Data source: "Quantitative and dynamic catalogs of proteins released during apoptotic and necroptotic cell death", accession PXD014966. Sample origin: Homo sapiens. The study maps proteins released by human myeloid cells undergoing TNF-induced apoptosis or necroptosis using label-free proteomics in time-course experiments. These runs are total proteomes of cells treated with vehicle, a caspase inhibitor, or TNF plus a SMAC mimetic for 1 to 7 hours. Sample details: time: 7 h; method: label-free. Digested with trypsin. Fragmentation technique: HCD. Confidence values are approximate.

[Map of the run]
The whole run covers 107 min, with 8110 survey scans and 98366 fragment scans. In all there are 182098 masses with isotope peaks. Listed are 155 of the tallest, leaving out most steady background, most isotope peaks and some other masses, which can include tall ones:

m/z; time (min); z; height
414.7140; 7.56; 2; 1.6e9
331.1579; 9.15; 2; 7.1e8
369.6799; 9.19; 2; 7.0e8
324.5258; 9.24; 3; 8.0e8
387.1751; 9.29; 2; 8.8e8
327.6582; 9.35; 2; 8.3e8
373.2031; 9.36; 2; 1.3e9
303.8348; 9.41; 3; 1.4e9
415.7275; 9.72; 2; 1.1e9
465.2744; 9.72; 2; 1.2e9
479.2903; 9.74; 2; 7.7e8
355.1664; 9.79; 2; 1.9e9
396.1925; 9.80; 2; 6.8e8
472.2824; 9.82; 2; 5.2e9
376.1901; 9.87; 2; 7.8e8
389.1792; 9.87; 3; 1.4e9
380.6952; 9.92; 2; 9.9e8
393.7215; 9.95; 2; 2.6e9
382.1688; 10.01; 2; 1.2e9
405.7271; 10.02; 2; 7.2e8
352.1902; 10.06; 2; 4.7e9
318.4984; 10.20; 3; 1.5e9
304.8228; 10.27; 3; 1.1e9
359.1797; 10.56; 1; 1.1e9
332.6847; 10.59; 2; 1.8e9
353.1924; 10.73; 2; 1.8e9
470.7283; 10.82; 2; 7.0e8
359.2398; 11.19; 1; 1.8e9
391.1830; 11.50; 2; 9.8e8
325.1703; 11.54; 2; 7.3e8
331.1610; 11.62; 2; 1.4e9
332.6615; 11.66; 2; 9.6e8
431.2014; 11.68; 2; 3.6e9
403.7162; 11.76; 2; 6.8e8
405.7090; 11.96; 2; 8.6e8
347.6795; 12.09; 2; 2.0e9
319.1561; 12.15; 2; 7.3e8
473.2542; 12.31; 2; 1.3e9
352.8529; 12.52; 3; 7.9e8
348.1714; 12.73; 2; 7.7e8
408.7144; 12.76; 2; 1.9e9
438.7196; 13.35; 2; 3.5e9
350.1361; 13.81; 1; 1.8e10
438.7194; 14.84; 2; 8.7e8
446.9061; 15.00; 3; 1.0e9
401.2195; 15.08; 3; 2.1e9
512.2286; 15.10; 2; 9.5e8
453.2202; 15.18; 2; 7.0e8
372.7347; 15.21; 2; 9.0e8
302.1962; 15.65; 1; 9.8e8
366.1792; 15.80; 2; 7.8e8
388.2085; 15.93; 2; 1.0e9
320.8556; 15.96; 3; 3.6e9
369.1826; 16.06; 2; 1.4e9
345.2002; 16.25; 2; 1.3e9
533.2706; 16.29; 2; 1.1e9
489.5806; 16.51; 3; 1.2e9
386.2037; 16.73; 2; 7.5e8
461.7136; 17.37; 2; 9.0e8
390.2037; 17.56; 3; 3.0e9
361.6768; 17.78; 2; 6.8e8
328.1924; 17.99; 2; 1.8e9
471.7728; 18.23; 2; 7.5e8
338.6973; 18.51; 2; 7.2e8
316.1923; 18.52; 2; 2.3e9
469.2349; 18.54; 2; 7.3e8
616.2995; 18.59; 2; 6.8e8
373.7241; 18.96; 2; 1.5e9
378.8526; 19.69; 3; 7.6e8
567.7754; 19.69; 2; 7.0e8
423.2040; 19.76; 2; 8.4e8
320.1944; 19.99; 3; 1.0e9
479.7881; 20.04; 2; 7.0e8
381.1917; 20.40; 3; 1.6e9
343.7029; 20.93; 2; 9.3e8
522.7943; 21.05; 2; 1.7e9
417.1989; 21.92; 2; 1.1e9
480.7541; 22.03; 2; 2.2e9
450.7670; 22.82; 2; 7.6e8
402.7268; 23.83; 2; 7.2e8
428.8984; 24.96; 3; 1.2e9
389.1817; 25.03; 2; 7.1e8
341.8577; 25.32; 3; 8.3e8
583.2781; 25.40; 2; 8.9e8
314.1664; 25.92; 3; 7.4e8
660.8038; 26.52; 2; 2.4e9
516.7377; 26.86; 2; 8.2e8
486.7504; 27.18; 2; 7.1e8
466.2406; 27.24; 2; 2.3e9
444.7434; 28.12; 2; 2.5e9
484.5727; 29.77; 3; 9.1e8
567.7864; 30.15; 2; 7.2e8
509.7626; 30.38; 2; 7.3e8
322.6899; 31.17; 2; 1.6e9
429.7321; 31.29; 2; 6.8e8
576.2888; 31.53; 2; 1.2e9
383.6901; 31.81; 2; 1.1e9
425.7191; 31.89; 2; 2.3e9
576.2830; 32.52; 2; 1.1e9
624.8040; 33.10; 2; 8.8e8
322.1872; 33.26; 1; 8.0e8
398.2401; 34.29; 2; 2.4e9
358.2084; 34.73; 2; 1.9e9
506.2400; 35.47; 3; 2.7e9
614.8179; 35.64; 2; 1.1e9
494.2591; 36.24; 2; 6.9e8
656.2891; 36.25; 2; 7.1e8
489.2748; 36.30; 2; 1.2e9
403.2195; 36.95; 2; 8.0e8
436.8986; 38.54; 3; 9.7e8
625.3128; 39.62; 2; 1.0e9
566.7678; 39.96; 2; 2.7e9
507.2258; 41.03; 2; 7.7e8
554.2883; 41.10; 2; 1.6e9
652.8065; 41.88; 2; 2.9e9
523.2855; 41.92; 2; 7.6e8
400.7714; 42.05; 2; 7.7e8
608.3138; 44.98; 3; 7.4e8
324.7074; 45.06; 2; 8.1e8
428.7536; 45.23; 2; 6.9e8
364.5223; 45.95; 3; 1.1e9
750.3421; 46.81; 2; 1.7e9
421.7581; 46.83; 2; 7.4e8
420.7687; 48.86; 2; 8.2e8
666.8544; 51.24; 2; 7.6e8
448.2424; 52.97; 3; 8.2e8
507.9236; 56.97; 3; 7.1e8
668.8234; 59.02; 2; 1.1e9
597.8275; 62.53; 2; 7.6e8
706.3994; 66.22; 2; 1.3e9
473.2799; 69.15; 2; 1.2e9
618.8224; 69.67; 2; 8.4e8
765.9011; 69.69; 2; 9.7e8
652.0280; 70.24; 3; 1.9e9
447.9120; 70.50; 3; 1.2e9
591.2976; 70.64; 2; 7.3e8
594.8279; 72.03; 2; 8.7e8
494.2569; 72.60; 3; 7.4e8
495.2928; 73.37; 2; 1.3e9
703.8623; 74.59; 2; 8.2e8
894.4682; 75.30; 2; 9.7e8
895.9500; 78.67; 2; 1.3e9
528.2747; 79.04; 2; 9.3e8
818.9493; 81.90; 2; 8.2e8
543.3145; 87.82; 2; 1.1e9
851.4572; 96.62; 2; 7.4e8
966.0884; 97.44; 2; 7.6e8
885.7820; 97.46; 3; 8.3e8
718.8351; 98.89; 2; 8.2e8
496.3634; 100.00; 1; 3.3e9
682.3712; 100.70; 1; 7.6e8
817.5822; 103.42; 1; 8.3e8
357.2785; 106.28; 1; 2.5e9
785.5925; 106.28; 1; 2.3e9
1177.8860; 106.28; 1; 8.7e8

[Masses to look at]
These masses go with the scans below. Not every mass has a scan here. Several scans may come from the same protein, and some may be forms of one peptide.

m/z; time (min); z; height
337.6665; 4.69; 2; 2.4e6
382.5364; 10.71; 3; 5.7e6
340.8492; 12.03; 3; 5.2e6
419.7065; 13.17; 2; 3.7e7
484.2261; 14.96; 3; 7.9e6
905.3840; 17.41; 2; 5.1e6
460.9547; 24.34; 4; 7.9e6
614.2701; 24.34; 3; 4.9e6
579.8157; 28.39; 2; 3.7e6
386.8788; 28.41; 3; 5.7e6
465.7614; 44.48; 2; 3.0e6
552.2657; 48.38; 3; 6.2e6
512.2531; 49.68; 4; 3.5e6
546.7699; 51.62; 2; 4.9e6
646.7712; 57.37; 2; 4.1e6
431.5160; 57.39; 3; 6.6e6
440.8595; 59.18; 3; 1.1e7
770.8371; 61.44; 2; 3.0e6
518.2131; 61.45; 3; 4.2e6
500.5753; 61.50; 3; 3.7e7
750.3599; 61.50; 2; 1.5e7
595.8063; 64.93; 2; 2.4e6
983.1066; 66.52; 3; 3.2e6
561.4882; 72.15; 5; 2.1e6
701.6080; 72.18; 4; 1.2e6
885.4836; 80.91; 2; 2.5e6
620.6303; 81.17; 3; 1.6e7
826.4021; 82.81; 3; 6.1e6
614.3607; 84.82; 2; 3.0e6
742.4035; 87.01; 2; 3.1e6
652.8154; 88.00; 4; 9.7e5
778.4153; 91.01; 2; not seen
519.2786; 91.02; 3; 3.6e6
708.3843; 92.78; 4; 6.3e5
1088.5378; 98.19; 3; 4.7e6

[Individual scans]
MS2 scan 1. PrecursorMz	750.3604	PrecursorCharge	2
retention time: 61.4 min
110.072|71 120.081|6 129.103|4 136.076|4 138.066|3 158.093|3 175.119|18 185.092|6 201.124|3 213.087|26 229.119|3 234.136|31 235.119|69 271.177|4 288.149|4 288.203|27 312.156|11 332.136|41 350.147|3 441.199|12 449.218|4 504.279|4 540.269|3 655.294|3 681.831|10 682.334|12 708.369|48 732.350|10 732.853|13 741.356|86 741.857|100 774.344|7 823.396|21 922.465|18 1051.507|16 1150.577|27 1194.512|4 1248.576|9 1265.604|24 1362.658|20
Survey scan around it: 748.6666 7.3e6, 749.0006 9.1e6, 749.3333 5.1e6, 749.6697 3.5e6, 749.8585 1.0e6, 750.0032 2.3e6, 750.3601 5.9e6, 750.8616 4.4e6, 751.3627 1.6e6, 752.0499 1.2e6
Fragment assignments: 741.857 precursor-H2O++ iso1, 741.356 precursor-H2O++, 110.072 Imm-H, 235.119 b2, 708.369 y6, 332.136 b3-H2O, 288.203 y2, 1150.577 y10, 213.087 int(PD), 1265.604 y11, 823.396 y7, 1362.658 y12, 922.465 y8, 175.119 y1, 1051.507 y9, 682.334 y12++ iso1, 441.199 int(PDVE), 312.156 int(PDV), 681.831 y12++, 1248.576 y11-NH3, 774.344 b7-H2O, 185.092 int(PD-CO), 120.081 Imm-F, 1194.512 b11-H2O, 504.279 y4, 271.177 y2-NH3, 449.218 b4, 350.147 b3, 540.269 int(PDVEV), 229.119 int(VE), 655.294 int(PDVEVD), 158.093 y1-NH3, 201.124 int(VE-CO)
Sequence: HPDVEVDGFSELR (0.99)

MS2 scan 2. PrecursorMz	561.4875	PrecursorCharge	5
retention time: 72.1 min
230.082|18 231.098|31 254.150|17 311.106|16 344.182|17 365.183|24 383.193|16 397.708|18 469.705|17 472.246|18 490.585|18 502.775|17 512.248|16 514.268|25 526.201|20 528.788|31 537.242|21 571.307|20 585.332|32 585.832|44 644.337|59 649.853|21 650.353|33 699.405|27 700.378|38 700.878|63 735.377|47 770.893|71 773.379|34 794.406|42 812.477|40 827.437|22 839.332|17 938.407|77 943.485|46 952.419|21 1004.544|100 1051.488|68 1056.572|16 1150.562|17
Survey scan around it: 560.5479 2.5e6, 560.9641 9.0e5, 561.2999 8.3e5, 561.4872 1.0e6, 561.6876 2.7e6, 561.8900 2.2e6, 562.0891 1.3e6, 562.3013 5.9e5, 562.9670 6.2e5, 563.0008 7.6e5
Fragment assignments: 1004.544 y8, 938.407 b8, 770.893 y14++, 1051.488 b9, 735.377 y13++, 794.406 y6, 514.268 y14+++, 827.437 y15++, 526.201 b4, 571.307 y9++, 490.585 y13+++, 397.708 y6++, 1150.562 b10, 469.705 b8++, 502.775 y8++
Sequence: VC[Carbamidomethyl]EHPLSDIVIAGEAAHPLPHTFHR (0.90)

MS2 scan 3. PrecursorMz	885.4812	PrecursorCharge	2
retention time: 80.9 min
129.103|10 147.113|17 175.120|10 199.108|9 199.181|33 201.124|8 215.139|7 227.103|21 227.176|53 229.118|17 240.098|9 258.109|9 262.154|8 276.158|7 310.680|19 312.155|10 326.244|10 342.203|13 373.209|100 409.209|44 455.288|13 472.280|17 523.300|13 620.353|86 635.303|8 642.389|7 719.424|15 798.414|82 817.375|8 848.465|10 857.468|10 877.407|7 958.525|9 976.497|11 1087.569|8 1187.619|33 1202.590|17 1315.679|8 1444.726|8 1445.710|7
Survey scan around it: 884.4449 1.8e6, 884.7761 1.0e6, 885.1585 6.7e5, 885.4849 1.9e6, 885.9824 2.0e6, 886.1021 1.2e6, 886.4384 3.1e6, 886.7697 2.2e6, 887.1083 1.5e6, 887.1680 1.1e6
Fragment assignments: 373.209 y3, 227.176 b2, 199.181 a2, 227.103 int(PE), 472.280 y4, 147.113 y1, 1202.590 y11, 229.118 int(VE), 455.288 b4, 342.203 int(LVE), 129.103 y1-H2O, 326.244 b3, 857.468 y8, 199.108 int(PE-CO), 958.525 y9, 1315.679 y12, 201.124 int(VE-CO), 1087.569 y10, 1444.726 y13, 642.389 y6, 276.158 y2
Sequence: ILVELDETSQGLVPEK (0.99)
Probably co-isolated: EQFDTLTPEPPVDPNQEVPPGPPR [z=3] - 175.120 y1, 258.109 b2, 523.300 y5, 620.353 y6, 719.424 y7, 848.465 y8, 1187.619 y11

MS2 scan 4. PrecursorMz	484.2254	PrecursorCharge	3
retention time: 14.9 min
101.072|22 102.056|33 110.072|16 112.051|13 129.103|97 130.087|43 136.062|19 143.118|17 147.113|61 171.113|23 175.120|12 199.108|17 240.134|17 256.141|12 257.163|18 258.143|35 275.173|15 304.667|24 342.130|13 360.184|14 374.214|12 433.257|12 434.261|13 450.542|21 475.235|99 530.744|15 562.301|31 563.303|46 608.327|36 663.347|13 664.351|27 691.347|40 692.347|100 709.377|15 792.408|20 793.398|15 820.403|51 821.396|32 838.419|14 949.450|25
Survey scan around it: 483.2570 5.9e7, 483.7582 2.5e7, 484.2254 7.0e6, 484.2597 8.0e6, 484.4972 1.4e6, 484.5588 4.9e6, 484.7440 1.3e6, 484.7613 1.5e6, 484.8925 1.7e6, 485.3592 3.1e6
Fragment assignments: 608.327 y5, 258.143 a3, 102.056 Imm-E, 949.450 y8, 304.667 y5++, 171.113 a2, 101.072 Imm-Q, 450.542 y12+++, 199.108 b2, 110.072 Imm-H, 530.744 y9-H2O++, 360.184 y6-H2O++, 342.130 int(EPD), 374.214 y3, 256.141 y4++, 175.120 y1
Sequence: TPSSEPDEPHQAR (0.99)

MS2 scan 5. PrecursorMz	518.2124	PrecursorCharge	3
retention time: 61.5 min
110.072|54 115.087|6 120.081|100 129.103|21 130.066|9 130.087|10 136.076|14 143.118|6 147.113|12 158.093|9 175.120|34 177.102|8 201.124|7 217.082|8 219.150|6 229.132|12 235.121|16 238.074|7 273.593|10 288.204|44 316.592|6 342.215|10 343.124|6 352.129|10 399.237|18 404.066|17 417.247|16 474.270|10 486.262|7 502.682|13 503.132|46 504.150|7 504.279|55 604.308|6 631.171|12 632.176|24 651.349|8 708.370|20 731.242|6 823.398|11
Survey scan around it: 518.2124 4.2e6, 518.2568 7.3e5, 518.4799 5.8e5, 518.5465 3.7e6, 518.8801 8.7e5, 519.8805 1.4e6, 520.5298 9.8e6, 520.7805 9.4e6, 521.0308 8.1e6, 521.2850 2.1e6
Compared with scan 1, this peptide measures about 52.91 Da heavier. Shared peaks include scan 1's b2, y1, y2, y4, y6 and y7.
Fragment assignments: 120.081 Imm-F, 504.279 y4, 110.072 Imm-H, 288.204 y2, 175.120 y1, 708.370 y6, 399.237 y3-H2O, 417.247 y3, 235.121 b2, 631.171 b5, 823.398 y7, 158.093 y1-NH3, 217.082 int(SE), 651.349 y5
Sequence: HPDVEVDGFSELR with an iron(III) ion in place of three protons (+52.911 Da); the site is not settled (0.90)

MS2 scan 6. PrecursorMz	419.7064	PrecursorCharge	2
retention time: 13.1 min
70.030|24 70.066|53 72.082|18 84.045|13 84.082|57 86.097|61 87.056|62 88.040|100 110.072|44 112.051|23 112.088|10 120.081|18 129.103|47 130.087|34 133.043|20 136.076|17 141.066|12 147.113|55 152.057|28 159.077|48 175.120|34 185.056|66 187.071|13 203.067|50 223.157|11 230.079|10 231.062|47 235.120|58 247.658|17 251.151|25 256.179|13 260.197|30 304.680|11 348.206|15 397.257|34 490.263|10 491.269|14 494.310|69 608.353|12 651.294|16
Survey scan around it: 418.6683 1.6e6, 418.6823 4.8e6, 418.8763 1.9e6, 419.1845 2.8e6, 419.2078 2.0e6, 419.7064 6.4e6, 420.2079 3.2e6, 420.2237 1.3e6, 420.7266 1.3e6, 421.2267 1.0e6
Fragment assignments: 88.040 a1, 494.310 y4, 87.056 Imm-N, 86.097 Imm-L/I, 235.120 int(PH), 84.082 Imm-K-NH3, 147.113 y1, 70.066 Imm-P, 203.067 a2, 231.062 b2, 129.103 y1-H2O, 110.072 Imm-H, 397.257 y3, 130.087 y1-NH3, 260.197 y2, 251.151 int(HL), 247.658 y4++, 348.206 int(PHL), 608.353 y5, 223.157 int(HL-CO), 304.680 y5++, 230.079 int(DN)
Sequence: DDNPHLK (0.99)

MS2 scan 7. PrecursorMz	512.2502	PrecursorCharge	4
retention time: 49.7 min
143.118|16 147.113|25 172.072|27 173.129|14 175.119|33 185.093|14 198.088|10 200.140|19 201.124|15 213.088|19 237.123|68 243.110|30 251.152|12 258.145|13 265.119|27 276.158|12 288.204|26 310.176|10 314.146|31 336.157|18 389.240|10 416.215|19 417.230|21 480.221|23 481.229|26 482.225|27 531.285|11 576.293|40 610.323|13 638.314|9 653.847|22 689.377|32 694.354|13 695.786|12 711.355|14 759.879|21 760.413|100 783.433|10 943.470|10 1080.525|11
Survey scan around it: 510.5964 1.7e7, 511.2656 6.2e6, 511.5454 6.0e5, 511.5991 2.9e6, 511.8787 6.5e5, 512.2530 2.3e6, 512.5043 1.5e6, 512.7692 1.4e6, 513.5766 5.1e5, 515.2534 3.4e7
Fragment assignments: 314.146 b4, 243.110 b3, 172.072 b2, 147.113 y1, 653.847 y12++, 759.879 y14++, 711.355 y13++, 258.145 y2-H2O, 610.323 y11++, 276.158 y2, 783.433 y7, 389.240 y3
Sequence: [Carbamidomethyl]-GGAAVDPDSGLEHSAHVLEK (0.40)

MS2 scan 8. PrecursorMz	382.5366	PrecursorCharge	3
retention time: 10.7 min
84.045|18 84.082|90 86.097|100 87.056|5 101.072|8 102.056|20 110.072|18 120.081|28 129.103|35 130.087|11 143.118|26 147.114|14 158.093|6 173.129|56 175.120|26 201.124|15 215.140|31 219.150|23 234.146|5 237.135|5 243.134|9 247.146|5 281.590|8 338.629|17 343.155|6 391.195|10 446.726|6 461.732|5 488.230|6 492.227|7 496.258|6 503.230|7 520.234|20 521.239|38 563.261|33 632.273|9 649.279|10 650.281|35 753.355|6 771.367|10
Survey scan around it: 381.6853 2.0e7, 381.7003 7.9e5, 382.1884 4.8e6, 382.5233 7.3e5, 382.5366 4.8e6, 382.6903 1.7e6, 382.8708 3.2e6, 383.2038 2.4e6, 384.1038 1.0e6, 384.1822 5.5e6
Fragment assignments: 84.082 Imm-K-NH3, 129.103 y1-H2O, 120.081 Imm-F, 102.056 Imm-E, 110.072 Imm-H, 84.045 Imm-E-H2O, 147.114 y1, 130.087 y1-NH3, 771.367 y6, 101.072 Imm-Q, 753.355 y6-H2O, 496.258 y4-NH3
Sequence: KFVEEQHTK (0.90)

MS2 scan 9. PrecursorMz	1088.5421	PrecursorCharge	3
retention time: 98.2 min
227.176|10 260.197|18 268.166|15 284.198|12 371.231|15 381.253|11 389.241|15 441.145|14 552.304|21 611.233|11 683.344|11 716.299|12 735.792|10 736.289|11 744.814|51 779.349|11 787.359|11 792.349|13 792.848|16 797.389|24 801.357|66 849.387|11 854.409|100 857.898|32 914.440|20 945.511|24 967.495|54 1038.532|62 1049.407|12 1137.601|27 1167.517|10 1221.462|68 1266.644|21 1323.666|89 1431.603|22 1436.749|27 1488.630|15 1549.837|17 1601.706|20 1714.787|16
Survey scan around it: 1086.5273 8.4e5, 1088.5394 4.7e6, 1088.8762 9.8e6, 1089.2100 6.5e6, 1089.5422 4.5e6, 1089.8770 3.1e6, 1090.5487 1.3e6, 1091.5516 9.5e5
Fragment assignments: 854.409 y7, 1323.666 y12, 1221.462 b11, 801.357 b15++, 1038.532 y9, 967.495 y8, 744.814 b14++, 857.898 b16++, 1137.601 y10, 1436.749 y13, 797.389 y6, 1431.603 b13, 552.304 y4, 1266.644 y11, 914.440 b17++, 1601.706 b15, 260.197 y2, 1549.837 y14, 792.848 b15-NH3++, 1714.787 b16, 268.166 int(PIG), 1488.630 b14, 389.241 y3, 371.231 y3-H2O, 792.349 b15-H2O++, 1049.407 b9, 284.198 int(IGL), 716.299 b13++, 849.387 b16-NH3++, 683.344 y5, 381.253 int(PIGL), 611.233 b11++, 227.176 int(LI)
Sequence: SANYC[Carbamidomethyl]HTSQGDPIGLILLGEVALGNMYELK (0.99)

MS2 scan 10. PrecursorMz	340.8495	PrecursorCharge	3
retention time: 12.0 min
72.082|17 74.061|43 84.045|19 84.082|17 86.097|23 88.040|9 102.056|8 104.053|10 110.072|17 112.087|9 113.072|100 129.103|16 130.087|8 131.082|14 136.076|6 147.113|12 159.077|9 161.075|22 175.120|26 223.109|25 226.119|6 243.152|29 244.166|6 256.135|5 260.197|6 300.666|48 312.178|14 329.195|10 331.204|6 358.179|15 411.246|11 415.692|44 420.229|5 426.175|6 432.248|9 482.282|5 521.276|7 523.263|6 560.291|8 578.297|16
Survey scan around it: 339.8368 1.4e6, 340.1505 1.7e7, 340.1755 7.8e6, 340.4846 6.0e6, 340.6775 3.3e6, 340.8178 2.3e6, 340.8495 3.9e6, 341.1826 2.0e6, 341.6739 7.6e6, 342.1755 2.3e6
Fragment assignments: 175.120 y1, 86.097 Imm-L/I, 72.082 Imm-V, 110.072 Imm-H, 312.178 y2, 411.246 y3, 112.087 Imm-R-NH3, 426.175 b4, 482.282 y4
Sequence: SSHNLAVHR (0.99)

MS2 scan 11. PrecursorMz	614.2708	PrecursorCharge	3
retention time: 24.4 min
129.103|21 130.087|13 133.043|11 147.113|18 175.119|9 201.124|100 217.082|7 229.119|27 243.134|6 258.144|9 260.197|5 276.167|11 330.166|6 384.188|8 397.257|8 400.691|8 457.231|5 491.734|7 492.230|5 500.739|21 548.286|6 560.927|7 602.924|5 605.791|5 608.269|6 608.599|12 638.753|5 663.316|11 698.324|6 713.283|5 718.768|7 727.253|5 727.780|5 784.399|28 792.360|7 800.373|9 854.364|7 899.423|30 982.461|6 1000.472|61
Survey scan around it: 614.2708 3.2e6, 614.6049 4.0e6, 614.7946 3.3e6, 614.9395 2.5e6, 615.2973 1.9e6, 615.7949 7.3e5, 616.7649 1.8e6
Fragment assignments: 129.103 y1-H2O, 147.113 y1, 130.087 y1-NH3, 608.599 precursor-NH3+++, 663.316 y5, 133.043 a1, 800.373 y6, 258.144 y2-NH3, 400.691 y6++, 792.360 y13++, 560.927 y14+++, 698.324 y11++, 548.286 y4, 608.269 precursor-H2O+++, 457.231 y7++
Sequence: C[Carbamidomethyl]PSTHSEELHDC[Carbamidomethyl]IQK (0.99)

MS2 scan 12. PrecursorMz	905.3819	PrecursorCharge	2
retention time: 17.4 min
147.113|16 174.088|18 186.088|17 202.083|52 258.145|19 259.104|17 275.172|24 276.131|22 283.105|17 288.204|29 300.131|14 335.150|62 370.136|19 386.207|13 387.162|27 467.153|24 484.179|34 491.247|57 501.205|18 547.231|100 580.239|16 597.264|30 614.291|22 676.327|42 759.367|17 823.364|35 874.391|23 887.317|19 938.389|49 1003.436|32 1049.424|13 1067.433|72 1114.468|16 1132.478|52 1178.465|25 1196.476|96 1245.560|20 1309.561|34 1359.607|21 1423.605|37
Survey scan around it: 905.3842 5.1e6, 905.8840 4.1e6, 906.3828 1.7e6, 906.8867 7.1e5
Fragment assignments: 1196.476 y10, 1067.433 y9, 491.247 y4, 202.083 b2, 1132.478 y10-CH4SO, 938.389 y8, 676.327 y6, 1423.605 y12, 823.364 y7, 1309.561 y11, 484.179 b5-NH3, 1003.436 y9-CH4SO, 597.264 b6-NH3, 387.162 b4, 1178.465 y10-H2O, 275.172 y2, 874.391 y8-CH4SO, 614.291 b6, 1359.607 y12-CH4SO, 1245.560 y11-CH4SO, 258.145 y2-NH3, 370.136 b4-NH3, 174.088 a2, 501.205 b5, 759.367 y7-CH4SO, 259.104 b3, 186.088 int(GQ), 147.113 y1, 300.131 int(GQN), 386.207 y3-H2O, 1049.424 y9-H2O
Sequence: NSGQNLEEDM[Oxidation]GQSEQK (0.99)

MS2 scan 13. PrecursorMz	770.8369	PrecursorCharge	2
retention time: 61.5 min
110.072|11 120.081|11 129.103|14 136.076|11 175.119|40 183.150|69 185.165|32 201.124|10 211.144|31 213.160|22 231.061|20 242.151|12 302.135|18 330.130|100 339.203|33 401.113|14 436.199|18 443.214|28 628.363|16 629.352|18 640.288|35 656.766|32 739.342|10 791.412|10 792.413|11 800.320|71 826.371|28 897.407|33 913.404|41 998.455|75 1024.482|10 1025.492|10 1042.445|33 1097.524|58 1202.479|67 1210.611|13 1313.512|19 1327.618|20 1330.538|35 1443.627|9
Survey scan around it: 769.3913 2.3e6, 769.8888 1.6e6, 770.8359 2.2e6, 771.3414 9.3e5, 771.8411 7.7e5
Fragment assignments: 800.320 y6, 183.150 a2, 1202.479 y9, 913.404 y7, 175.119 y1, 640.288 y5, 1330.538 y10, 1042.445 y8, 339.203 b3, 656.766 y10-H2O++, 211.144 b2, 1313.512 y10-NH3, 436.199 y3, 242.151 int(LQ), 120.081 Imm-F, 1443.627 y11
Sequence: PLQC[Carbamidomethyl]EIC[Carbamidomethyl]GFTC[Carbamidomethyl]R (0.99)

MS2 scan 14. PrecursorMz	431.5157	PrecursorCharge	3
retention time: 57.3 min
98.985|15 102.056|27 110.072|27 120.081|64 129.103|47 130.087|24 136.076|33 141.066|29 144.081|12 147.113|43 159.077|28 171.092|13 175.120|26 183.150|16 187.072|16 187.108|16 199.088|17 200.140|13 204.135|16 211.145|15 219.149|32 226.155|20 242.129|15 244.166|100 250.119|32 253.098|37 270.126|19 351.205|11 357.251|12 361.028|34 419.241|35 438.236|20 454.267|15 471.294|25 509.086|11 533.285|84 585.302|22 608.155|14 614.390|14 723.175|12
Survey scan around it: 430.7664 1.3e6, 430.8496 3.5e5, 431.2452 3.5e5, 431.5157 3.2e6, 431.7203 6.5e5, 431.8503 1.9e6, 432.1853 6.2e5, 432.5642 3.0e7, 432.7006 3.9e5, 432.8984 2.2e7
Fragment assignments: 244.166 y2, 129.103 y1-H2O, 147.113 y1, 159.077 a2, 102.056 Imm-E, 471.294 y4, 130.087 y1-NH3, 226.155 y2-H2O, 187.072 b2, 454.267 y4-NH3, 608.155 b6, 357.251 y3, 723.175 b7, 509.086 b5
Sequence: GEGPDVDVNLPK with an iron(III) ion in place of three protons (+52.911 Da); the site is not settled (0.90)

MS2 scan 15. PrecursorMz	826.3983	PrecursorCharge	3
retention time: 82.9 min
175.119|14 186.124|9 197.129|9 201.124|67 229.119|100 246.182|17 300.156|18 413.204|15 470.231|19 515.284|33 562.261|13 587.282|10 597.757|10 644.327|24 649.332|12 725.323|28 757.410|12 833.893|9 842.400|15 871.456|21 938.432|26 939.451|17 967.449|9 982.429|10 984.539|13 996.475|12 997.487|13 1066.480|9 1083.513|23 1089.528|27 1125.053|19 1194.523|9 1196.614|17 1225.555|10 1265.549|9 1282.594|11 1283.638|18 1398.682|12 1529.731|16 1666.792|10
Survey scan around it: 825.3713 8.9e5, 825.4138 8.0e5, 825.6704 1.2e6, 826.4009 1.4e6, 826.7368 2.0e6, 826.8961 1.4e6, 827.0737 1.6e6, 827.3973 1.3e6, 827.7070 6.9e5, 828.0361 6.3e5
Fragment assignments: 229.119 b2, 201.124 a2, 515.284 y5, 1089.528 y20++, 644.327 y6, 871.456 y8, 1125.053 y21++, 1283.638 y12, 300.156 b3, 1196.614 y11, 246.182 y2, 1529.731 y14, 413.204 int(PSLD), 997.487 y18++, 984.539 y9, 1398.682 y13, 757.410 y7, 649.332 int(PSLDVH), 1666.792 y15, 833.893 y15++
Sequence: VEAPSLDVHMDSPDINIEGPDVK (0.99)

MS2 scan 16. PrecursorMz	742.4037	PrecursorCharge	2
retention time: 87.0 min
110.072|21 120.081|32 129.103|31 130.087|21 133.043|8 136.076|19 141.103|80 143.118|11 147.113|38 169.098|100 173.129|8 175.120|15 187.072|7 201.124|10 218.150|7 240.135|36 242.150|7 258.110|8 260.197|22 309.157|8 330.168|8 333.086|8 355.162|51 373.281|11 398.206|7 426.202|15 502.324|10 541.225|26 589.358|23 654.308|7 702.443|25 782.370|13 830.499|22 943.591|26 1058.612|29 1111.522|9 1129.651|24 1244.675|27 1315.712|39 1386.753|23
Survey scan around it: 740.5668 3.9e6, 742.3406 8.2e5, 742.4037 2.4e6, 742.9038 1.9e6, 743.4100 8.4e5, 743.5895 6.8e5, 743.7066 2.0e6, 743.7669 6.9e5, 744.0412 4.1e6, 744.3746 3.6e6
Fragment assignments: 169.098 b2, 141.103 a2, 355.162 b4, 1315.712 y12, 147.113 y1, 240.135 b3, 129.103 y1-H2O, 1058.612 y9, 1244.675 y11, 943.591 y8, 541.225 b6, 702.443 y6, 1129.651 y10, 589.358 y5, 1386.753 y13, 260.197 y2, 830.499 y7, 130.087 y1-NH3, 426.202 b5, 782.370 b8, 373.281 y3, 201.124 int(LS), 502.324 y4, 1111.522 b11, 258.110 int(AAD), 173.129 int(LS-CO), 330.168 int(LSE), 187.072 int(AD), 654.308 b7, 398.206 a5, 242.150 int(LQ)
Sequence: PAADADLQLSEILK (0.99)

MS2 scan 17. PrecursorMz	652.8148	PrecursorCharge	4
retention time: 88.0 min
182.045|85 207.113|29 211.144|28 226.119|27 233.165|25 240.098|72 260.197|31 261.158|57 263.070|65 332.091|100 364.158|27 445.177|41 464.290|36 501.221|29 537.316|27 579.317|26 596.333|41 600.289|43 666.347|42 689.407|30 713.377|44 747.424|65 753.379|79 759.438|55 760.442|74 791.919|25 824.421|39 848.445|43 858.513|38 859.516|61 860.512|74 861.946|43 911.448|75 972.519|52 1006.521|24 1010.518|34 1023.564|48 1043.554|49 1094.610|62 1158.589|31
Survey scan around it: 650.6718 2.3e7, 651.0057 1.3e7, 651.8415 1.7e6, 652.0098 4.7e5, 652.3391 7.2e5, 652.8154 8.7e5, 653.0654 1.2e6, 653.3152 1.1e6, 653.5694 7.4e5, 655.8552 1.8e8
Fragment assignments: 753.379 y7, 911.448 y9, 263.070 b2, 713.377 int(PEHHVI), 600.289 int(PEHHV), 861.946 y16++, 666.347 y6, 824.421 y8, 464.290 y4, 1010.518 y10, 260.197 y2, 501.221 int(PEHH), 579.317 y5
Sequence: DM[Oxidation]FSFEIPEHHVIVSASSDGFIK (0.90)

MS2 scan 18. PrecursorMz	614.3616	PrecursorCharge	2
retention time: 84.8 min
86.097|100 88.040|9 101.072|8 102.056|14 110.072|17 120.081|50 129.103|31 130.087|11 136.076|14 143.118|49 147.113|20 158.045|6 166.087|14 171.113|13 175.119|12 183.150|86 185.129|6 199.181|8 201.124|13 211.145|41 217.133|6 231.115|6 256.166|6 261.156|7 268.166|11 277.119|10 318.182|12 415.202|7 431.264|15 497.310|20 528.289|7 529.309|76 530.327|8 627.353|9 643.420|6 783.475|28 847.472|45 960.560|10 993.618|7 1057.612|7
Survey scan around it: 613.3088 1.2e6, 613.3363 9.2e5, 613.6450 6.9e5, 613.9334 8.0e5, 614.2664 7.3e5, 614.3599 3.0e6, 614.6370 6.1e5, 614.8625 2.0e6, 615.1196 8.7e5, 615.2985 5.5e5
Fragment assignments: 86.097 Imm-L/I, 183.150 int(IP-CO), 529.309 y10++, 143.118 a2, 847.472 y8, 211.145 int(IP), 129.103 y1-H2O, 783.475 y8-CH4SO, 497.310 y10-CH4SO++, 147.113 y1, 431.264 y4, 171.113 b2, 318.182 y3, 268.166 b3, 130.087 y1-NH3, 960.560 y9, 627.353 int(PIGM[Oxidation]LV), 530.327 y5, 993.618 y10-CH4SO, 415.202 int(PIGM[Oxidation]), 1057.612 y10, 528.289 int(PIGM[Oxidation]L), 261.156 y2, 643.420 y6
Sequence: GIPIGM[Oxidation]LVLGNK (0.99)

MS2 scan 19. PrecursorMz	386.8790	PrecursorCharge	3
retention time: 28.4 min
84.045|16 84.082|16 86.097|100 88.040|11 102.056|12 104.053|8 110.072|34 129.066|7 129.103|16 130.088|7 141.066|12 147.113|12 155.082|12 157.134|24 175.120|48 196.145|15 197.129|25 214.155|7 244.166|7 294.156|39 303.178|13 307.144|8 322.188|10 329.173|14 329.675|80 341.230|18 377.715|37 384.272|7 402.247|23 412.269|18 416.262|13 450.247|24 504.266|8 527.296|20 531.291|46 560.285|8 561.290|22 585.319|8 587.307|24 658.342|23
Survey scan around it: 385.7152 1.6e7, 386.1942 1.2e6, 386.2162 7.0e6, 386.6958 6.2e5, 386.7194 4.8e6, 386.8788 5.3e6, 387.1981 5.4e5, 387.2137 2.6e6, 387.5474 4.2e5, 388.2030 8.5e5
Fragment assignments: 86.097 Imm-L/I, 175.120 y1, 531.291 y4, 402.247 y3, 527.296 b5, 341.230 b3, 412.269 b4, 84.045 Imm-E-H2O, 102.056 Imm-E, 88.040 Imm-D, 384.272 a4
Sequence: RALADTENLR (0.99)

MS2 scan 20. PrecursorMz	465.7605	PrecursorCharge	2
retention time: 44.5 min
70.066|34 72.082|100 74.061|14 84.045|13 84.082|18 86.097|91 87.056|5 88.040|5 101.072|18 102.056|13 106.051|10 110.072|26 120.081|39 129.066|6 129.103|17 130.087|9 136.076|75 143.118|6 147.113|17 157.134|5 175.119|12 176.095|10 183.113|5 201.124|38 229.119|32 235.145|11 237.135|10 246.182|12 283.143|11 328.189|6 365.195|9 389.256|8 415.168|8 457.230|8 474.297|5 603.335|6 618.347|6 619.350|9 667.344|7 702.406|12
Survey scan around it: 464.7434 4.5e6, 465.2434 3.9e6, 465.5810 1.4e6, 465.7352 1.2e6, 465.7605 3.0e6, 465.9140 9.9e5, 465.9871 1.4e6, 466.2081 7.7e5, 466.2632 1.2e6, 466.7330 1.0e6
Fragment assignments: 72.082 Imm-V, 201.124 a2, 229.119 b2, 84.082 Imm-K-NH3, 129.103 y1-H2O, 147.113 y1, 102.056 Imm-E, 84.045 Imm-E-H2O, 702.406 y6, 246.182 y2, 130.087 y1-NH3, 457.230 b4, 603.335 y5, 328.189 b3, 474.297 y4
Sequence: VEVEVEVK (0.99)

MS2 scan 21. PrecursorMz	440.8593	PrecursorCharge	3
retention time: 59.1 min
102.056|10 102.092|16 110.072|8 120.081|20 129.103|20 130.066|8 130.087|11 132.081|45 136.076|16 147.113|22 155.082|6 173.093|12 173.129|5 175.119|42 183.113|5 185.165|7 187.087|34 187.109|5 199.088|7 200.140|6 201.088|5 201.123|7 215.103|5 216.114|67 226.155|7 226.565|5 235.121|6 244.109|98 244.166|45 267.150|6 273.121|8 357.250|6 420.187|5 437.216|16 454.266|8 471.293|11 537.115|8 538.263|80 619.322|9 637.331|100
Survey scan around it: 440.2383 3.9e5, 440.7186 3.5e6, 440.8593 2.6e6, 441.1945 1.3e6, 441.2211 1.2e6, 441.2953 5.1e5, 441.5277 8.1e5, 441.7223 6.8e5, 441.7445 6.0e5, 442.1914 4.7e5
Fragment assignments: 244.166 y2, 147.113 y1, 129.103 y1-H2O, 471.293 y4, 130.087 y1-NH3, 102.056 Imm-E, 537.115 b5, 454.266 y4-NH3, 226.155 y2-H2O, 357.250 y3
Sequence: AEGPEVDVNLPK with an iron(III) ion in place of three protons (+52.911 Da); the site is not settled (0.40)

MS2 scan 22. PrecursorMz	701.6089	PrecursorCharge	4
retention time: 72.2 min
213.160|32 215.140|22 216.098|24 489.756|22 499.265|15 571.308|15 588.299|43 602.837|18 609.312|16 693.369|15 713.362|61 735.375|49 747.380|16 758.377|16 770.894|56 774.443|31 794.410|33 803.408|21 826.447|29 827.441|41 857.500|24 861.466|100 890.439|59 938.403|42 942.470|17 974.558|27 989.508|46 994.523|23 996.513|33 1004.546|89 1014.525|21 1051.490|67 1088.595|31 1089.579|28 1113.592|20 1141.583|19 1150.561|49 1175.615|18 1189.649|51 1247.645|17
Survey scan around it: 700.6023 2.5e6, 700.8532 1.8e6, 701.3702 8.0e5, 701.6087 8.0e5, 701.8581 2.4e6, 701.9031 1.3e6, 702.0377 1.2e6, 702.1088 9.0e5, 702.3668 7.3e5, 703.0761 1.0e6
Same neutral mass as scan 2, at another charge and at about the same time. Recurring here: that scan's b9, b10, y6, y8, y9++, y13++, y14++ and y15++.
Fragment assignments: 1004.546 y8, 1051.490 b9, 770.894 y14++, 1150.561 b10, 735.375 y13++, 938.403 b8, 827.441 y15++, 996.513 b19-H2O++, 794.410 y6, 571.308 y9++, 693.369 int(PLPHTF)
Sequence: VC[Carbamidomethyl]EHPLSDIVIAGEAAHPLPHTFHR (0.90)

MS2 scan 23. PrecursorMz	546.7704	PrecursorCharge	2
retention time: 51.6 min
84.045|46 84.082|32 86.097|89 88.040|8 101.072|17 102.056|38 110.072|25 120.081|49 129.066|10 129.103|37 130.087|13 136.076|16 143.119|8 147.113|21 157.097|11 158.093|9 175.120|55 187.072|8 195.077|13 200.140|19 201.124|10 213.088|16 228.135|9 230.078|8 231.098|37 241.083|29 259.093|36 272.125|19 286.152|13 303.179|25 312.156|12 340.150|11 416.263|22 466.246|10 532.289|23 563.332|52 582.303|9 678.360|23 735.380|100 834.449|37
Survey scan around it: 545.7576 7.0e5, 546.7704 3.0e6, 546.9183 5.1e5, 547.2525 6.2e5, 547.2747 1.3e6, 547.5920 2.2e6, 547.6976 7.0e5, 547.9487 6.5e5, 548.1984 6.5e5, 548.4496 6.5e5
Fragment assignments: 735.380 y6, 86.097 Imm-L/I, 175.120 y1, 563.332 y4, 120.081 Imm-F, 84.045 Imm-E-H2O, 102.056 a1, 231.098 a2, 834.449 y7, 129.103 int(VG-CO), 259.093 b2, 241.083 b2-H2O, 303.179 y2, 678.360 y5, 416.263 y3, 272.125 int(VGD), 101.072 Imm-Q, 286.152 y2-NH3, 157.097 int(VG), 340.150 b3-H2O, 158.093 y1-NH3, 88.040 Imm-D
Sequence: EEVGDFIQR (0.99)

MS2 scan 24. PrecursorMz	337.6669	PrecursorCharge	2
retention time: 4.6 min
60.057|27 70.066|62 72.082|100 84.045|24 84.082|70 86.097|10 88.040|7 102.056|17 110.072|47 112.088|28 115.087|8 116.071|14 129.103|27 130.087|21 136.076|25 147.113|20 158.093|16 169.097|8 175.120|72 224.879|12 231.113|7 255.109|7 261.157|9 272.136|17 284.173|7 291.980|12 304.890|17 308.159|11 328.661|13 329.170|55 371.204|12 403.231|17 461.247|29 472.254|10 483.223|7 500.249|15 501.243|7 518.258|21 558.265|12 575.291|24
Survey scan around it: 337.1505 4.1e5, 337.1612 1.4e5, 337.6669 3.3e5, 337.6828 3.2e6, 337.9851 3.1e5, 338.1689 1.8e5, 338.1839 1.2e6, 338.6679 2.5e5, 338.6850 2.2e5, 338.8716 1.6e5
Fragment assignments: nothing assigned
Sequence: unassigned

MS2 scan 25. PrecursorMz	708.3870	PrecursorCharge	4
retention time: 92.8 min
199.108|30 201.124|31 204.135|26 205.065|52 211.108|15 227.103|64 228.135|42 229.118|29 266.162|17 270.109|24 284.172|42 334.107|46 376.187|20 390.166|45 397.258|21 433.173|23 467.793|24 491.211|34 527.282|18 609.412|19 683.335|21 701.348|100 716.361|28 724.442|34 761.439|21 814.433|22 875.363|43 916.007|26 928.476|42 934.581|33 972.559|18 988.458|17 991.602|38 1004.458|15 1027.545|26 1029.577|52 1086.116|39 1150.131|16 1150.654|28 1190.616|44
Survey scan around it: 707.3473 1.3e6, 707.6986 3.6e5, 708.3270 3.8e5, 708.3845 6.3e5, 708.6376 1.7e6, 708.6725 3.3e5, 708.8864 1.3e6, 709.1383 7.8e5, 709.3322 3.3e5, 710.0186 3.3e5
Fragment assignments: 205.065 b2, 1029.577 y18++, 334.107 b3, 284.172 y2, 1086.116 y19++, 991.602 y9, 724.442 y6, 934.581 y8, 916.007 y16++, 467.793 y8++, 270.109 b3-CH4SO, 433.173 b4, 397.258 y3, 609.412 y5, 972.559 y17++, 266.162 y2-H2O, 1150.131 y20++
Sequence: GM[Oxidation]EVVQLNLSRPIEEQGPLDVIIHK (0.99)

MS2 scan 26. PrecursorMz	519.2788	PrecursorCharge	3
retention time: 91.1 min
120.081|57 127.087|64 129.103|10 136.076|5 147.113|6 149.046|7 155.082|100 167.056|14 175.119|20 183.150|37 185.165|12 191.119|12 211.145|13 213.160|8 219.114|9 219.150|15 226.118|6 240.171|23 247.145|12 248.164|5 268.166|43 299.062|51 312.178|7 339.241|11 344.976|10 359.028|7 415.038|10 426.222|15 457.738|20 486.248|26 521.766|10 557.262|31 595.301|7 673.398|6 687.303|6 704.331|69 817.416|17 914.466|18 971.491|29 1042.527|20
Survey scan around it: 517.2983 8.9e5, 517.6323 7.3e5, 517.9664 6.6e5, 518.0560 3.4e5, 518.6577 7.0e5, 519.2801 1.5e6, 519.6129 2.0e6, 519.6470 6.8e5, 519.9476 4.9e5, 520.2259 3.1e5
Fragment assignments: 155.082 b2, 704.331 y5, 127.087 a2, 120.081 Imm-F, 268.166 b3, 183.150 int(PL-CO), 557.262 y4, 971.491 y8, 486.248 y8++, 240.171 a3, 457.738 y7++, 175.119 y1, 1042.527 y9, 914.466 y7, 817.416 y6, 219.150 int(VF-CO), 426.222 y3, 211.145 int(PL), 185.165 int(LV-CO), 191.119 int(FA-CO), 247.145 int(VF), 521.766 y9++, 219.114 int(FA), 213.160 int(LV), 595.301 y10++, 312.178 y2, 226.118 int(AGP), 687.303 y5-NH3
Sequence: GPLVFAGPIFMNHR (0.99)

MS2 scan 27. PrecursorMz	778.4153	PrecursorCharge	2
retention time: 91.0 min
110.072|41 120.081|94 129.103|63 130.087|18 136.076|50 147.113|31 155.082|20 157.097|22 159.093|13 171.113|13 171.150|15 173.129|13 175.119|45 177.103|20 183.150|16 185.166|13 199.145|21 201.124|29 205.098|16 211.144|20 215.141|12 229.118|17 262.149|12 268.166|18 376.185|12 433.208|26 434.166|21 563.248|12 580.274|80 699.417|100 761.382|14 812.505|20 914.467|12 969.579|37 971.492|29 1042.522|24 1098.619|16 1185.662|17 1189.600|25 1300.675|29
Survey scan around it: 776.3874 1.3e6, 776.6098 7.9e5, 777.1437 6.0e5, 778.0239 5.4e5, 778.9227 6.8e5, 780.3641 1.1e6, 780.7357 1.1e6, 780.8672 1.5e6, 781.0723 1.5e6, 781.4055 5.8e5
The same neutral mass as scan 26, at another charge and at about the same time. The peaks in common include that scan's b2, b3, y1, y7, y8 and y9.
Fragment assignments: 120.081 Imm-F, 175.119 y1, 110.072 Imm-H, 971.492 y8, 1189.600 y10, 1042.522 y9, 155.082 b2, 268.166 b3, 914.467 y7
Sequence: GPLVFAGPIFMNHR (0.99)

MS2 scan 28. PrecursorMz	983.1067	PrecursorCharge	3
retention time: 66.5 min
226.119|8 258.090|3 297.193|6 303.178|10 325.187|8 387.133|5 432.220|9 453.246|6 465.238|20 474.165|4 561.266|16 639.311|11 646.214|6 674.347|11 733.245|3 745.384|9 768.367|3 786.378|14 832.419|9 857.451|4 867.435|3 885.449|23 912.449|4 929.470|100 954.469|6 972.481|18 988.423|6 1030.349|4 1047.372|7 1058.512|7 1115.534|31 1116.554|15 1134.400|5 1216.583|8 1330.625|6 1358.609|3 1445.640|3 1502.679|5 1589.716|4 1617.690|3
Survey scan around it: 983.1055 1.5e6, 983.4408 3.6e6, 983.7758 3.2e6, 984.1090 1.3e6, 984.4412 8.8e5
Fragment assignments: 929.470 y8, 1115.534 y10, 885.449 b10, 465.238 y8++, 972.481 b11, 561.266 y4, 786.378 b9, 639.311 b8, 674.347 y5, 303.178 y2, 745.384 y6, 832.419 y7, 432.220 y3, 226.119 b3, 1216.583 y11, 325.187 b4, 1058.512 y9, 954.469 b11-H2O, 453.246 b6, 988.423 y18++, 297.193 a4, 1330.625 y12, 646.214 int(PC[Carbamidomethyl]ESGD), 387.133 int(PC[Carbamidomethyl]E), 474.165 int(SPC[Carbamidomethyl]E), 1589.716 y15, 912.449 y8-NH3, 857.451 a10, 1358.609 b14, 1445.640 b15, 867.435 b10-H2O, 258.090 int(PC[Carbamidomethyl]), 768.367 b9-H2O, 1617.690 b17
Sequence: PGAVGAGEFVSPC[Carbamidomethyl]ESGDNTGEPSALEEQR (0.99)

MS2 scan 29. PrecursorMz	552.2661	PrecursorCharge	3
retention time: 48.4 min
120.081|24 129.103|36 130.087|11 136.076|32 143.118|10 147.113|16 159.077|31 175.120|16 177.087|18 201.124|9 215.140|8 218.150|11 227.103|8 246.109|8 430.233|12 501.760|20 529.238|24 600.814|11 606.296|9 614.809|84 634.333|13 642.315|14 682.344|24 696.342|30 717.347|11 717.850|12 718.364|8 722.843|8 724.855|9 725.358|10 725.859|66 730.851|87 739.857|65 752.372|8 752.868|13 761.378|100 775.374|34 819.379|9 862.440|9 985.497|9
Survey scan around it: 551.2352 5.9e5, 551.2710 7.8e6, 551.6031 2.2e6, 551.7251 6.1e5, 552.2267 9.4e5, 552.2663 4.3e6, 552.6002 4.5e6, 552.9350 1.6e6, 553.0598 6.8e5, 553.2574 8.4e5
Fragment assignments: 730.851 b12-H2O++, 614.809 b10++, 739.857 b12++, 775.374 b13++, 136.076 Imm-Y, 159.077 y2-H2O, 696.342 b11++, 529.238 b4, 120.081 Imm-F, 501.760 b8++, 177.087 y2, 606.296 b10-NH3++, 246.109 y3-H2O, 227.103 int(PE)
Sequence: NREELGFRPEYSAS (0.99)

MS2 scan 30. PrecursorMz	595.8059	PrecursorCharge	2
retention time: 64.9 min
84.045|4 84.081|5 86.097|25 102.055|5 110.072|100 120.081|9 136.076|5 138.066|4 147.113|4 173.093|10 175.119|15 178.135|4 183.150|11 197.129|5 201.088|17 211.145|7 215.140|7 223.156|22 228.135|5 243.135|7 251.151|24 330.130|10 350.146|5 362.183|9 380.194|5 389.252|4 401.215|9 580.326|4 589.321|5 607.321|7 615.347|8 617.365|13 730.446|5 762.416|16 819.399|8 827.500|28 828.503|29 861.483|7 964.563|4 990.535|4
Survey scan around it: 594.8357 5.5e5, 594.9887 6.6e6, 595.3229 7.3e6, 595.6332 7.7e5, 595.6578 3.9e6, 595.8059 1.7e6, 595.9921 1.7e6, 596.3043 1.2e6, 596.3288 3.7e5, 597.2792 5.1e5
Fragment assignments: 86.097 Imm-L/I, 201.088 b2, 762.416 y6, 175.119 y1, 330.130 b3, 173.093 a2, 401.215 y3, 120.081 Imm-F, 615.347 y5, 861.483 y7, 102.055 Imm-E, 84.045 Imm-E-H2O, 990.535 y8
Sequence: AEEVFTLPER (0.99)
Probably co-isolated: HLEINPDHPIVETLR [z=3] - 251.151 b2, 380.194 b3, 389.252 y3, 607.321 b5, 617.365 y5, 730.446 y6, 819.399 b7, 827.500 y7, 964.563 y8

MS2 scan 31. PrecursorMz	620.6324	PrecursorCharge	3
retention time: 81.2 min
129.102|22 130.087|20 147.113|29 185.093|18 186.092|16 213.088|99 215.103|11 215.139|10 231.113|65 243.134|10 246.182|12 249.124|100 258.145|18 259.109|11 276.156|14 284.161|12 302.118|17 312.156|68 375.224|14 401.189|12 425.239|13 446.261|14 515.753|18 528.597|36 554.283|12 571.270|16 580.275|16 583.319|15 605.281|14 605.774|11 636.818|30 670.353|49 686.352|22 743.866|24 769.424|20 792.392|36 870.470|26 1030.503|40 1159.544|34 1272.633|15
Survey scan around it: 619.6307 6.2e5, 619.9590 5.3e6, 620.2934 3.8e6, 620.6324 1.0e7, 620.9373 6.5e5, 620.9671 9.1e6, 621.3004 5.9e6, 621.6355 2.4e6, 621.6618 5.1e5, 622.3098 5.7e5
Fragment assignments: 249.124 a2, 213.088 int(PD), 312.156 int(PDV), 670.353 y6, 1030.503 y9, 528.597 y14+++, 792.392 y14++, 1159.544 y10, 636.818 y11++, 147.113 y1, 870.470 y8, 743.866 y13++, 129.102 y1-H2O, 686.352 y12++, 130.087 y1-NH3, 769.424 y7, 185.093 int(PD-CO), 258.145 y2-H2O, 515.753 y9++, 571.270 y10-H2O++, 580.275 y10++, 583.319 y5, 1272.633 y11, 446.261 y4, 276.156 y2, 375.224 y3, 425.239 int(PDVL), 554.283 int(PDVLE), 259.109 b2-H2O, 215.103 int(DV), 243.134 int(LE), 215.139 int(LE-CO)
Sequence: EFPDVLEC[Carbamidomethyl]TVSHAVEK (0.99)

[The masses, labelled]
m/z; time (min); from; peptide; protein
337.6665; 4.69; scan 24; unknown; -
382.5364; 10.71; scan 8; KFVEEQHTK; SYAP1
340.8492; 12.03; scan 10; SSHNLAVHR; ZFP91
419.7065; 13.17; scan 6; DDNPHLK; GRPEL1
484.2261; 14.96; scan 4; TPSSEPDEPHQAR; NHSL2
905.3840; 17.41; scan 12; NSGQNLEEDM[Oxidation]GQSEQK; GRPEL1
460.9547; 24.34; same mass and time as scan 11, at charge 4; C[Carbamidomethyl]PSTHSEELHDC[Carbamidomethyl]IQK; GCLM
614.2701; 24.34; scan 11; C[Carbamidomethyl]PSTHSEELHDC[Carbamidomethyl]IQK; GCLM
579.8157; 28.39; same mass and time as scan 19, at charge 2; RALADTENLR; GRPEL1
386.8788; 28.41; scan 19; RALADTENLR; GRPEL1
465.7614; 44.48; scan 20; VEVEVEVK; ZFP91
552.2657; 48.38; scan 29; NREELGFRPEYSAS; PARP1
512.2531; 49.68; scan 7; [Carbamidomethyl]-GGAAVDPDSGLEHSAHVLEK (only a guess); PARP1, if the peptide is right
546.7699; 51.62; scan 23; EEVGDFIQR; CHD1L
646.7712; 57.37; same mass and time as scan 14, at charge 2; GEGPDVDVNLPK with an iron(III) ion in place of three protons (+52.911 Da) (unlocalised); AHNAK
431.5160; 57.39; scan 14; GEGPDVDVNLPK with an iron(III) ion in place of three protons (+52.911 Da); the site is not settled; AHNAK
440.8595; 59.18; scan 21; AEGPEVDVNLPK with an iron(III) ion in place of three protons (+52.911 Da) (unlocalised) (only a guess); AHNAK, if the peptide is right
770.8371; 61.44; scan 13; PLQC[Carbamidomethyl]EIC[Carbamidomethyl]GFTC[Carbamidomethyl]R; ZFP91 (or a close relative)
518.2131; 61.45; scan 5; HPDVEVDGFSELR plus an iron(III) ion in place of three protons (+52.911 Da), site not determined; PARP1
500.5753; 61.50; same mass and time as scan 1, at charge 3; HPDVEVDGFSELR; PARP1
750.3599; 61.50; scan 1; HPDVEVDGFSELR; PARP1
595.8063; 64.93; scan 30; AEEVFTLPER; NHSL2
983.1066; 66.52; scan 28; PGAVGAGEFVSPC[Carbamidomethyl]ESGDNTGEPSALEEQR; TP53BP1
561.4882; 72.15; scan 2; VC[Carbamidomethyl]EHPLSDIVIAGEAAHPLPHTFHR; MYCBP2
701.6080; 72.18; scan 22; VC[Carbamidomethyl]EHPLSDIVIAGEAAHPLPHTFHR; MYCBP2
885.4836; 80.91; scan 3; ILVELDETSQGLVPEK; DLGAP5
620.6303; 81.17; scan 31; EFPDVLEC[Carbamidomethyl]TVSHAVEK; GCLM
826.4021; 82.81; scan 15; VEAPSLDVHMDSPDINIEGPDVK; AHNAK
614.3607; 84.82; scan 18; GIPIGM[Oxidation]LVLGNK; MYCBP2
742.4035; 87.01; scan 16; PAADADLQLSEILK; CHD1L
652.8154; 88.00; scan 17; DM[Oxidation]FSFEIPEHHVIVSASSDGFIK; PAK1IP1
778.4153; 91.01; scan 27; GPLVFAGPIFMNHR; MYCBP2
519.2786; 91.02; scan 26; GPLVFAGPIFMNHR; MYCBP2
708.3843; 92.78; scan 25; GM[Oxidation]EVVQLNLSRPIEEQGPLDVIIHK; ITPK1
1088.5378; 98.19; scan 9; SANYC[Carbamidomethyl]HTSQGDPIGLILLGEVALGNMYELK; PARP1

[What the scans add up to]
- Scans 1, 5, 9 and 29: 3 peptides of Poly [ADP-ribose] polymerase 1 (PARP1, P09874). These scans cover residues 66-78, 166-179 and 904-933 of its 1014 residues. Scan 7 may belong here too.
- Scans 2, 18, 22, 26 and 27: 3 peptides of E3 ubiquitin-protein ligase MYCBP2 (MYCBP2, O75592). These scans cover residues 877-890, 2611-2622 and 3631-3655 of its 4678 residues.
- Scans 4 and 30: 2 peptides of NHS-like protein 2 (NHSL2, Q5HYW2). These scans cover residues 347-359 and 856-865 of its 1225 residues.
- Scans 6, 12 and 19: 3 peptides of GrpE protein homolog 1, mitochondrial (GRPEL1, Q9HAV7). These scans cover residues 35-50, 80-89 and 132-138 of its 217 residues.
- Scans 10, 13 and 20: 3 peptides of E3 ubiquitin-protein ligase ZFP91 (ZFP91, Q96JP5). These scans cover residues 264-271, 383-391 and 399-410 of its 570 residues. 1 of the peptides could also come from a close relative.
- Scans 11 and 31: 2 peptides of Glutamate--cysteine ligase regulatory subunit (GCLM, P48507). These scans cover residues 35-49 and 65-80 of its 274 residues.
- Scans 14 and 15: 2 peptides of Neuroblast differentiation-associated protein AHNAK (AHNAK, Q09666). These scans cover residues 2781-2792 and 4949-4971 of its 5890 residues. Scan 21 may belong here too.
- Scans 16 and 23: 2 peptides of Chromodomain-helicase-DNA-binding protein 1-like (CHD1L, Q86WJ1). These scans cover residues 228-236 and 506-519 of its 897 residues.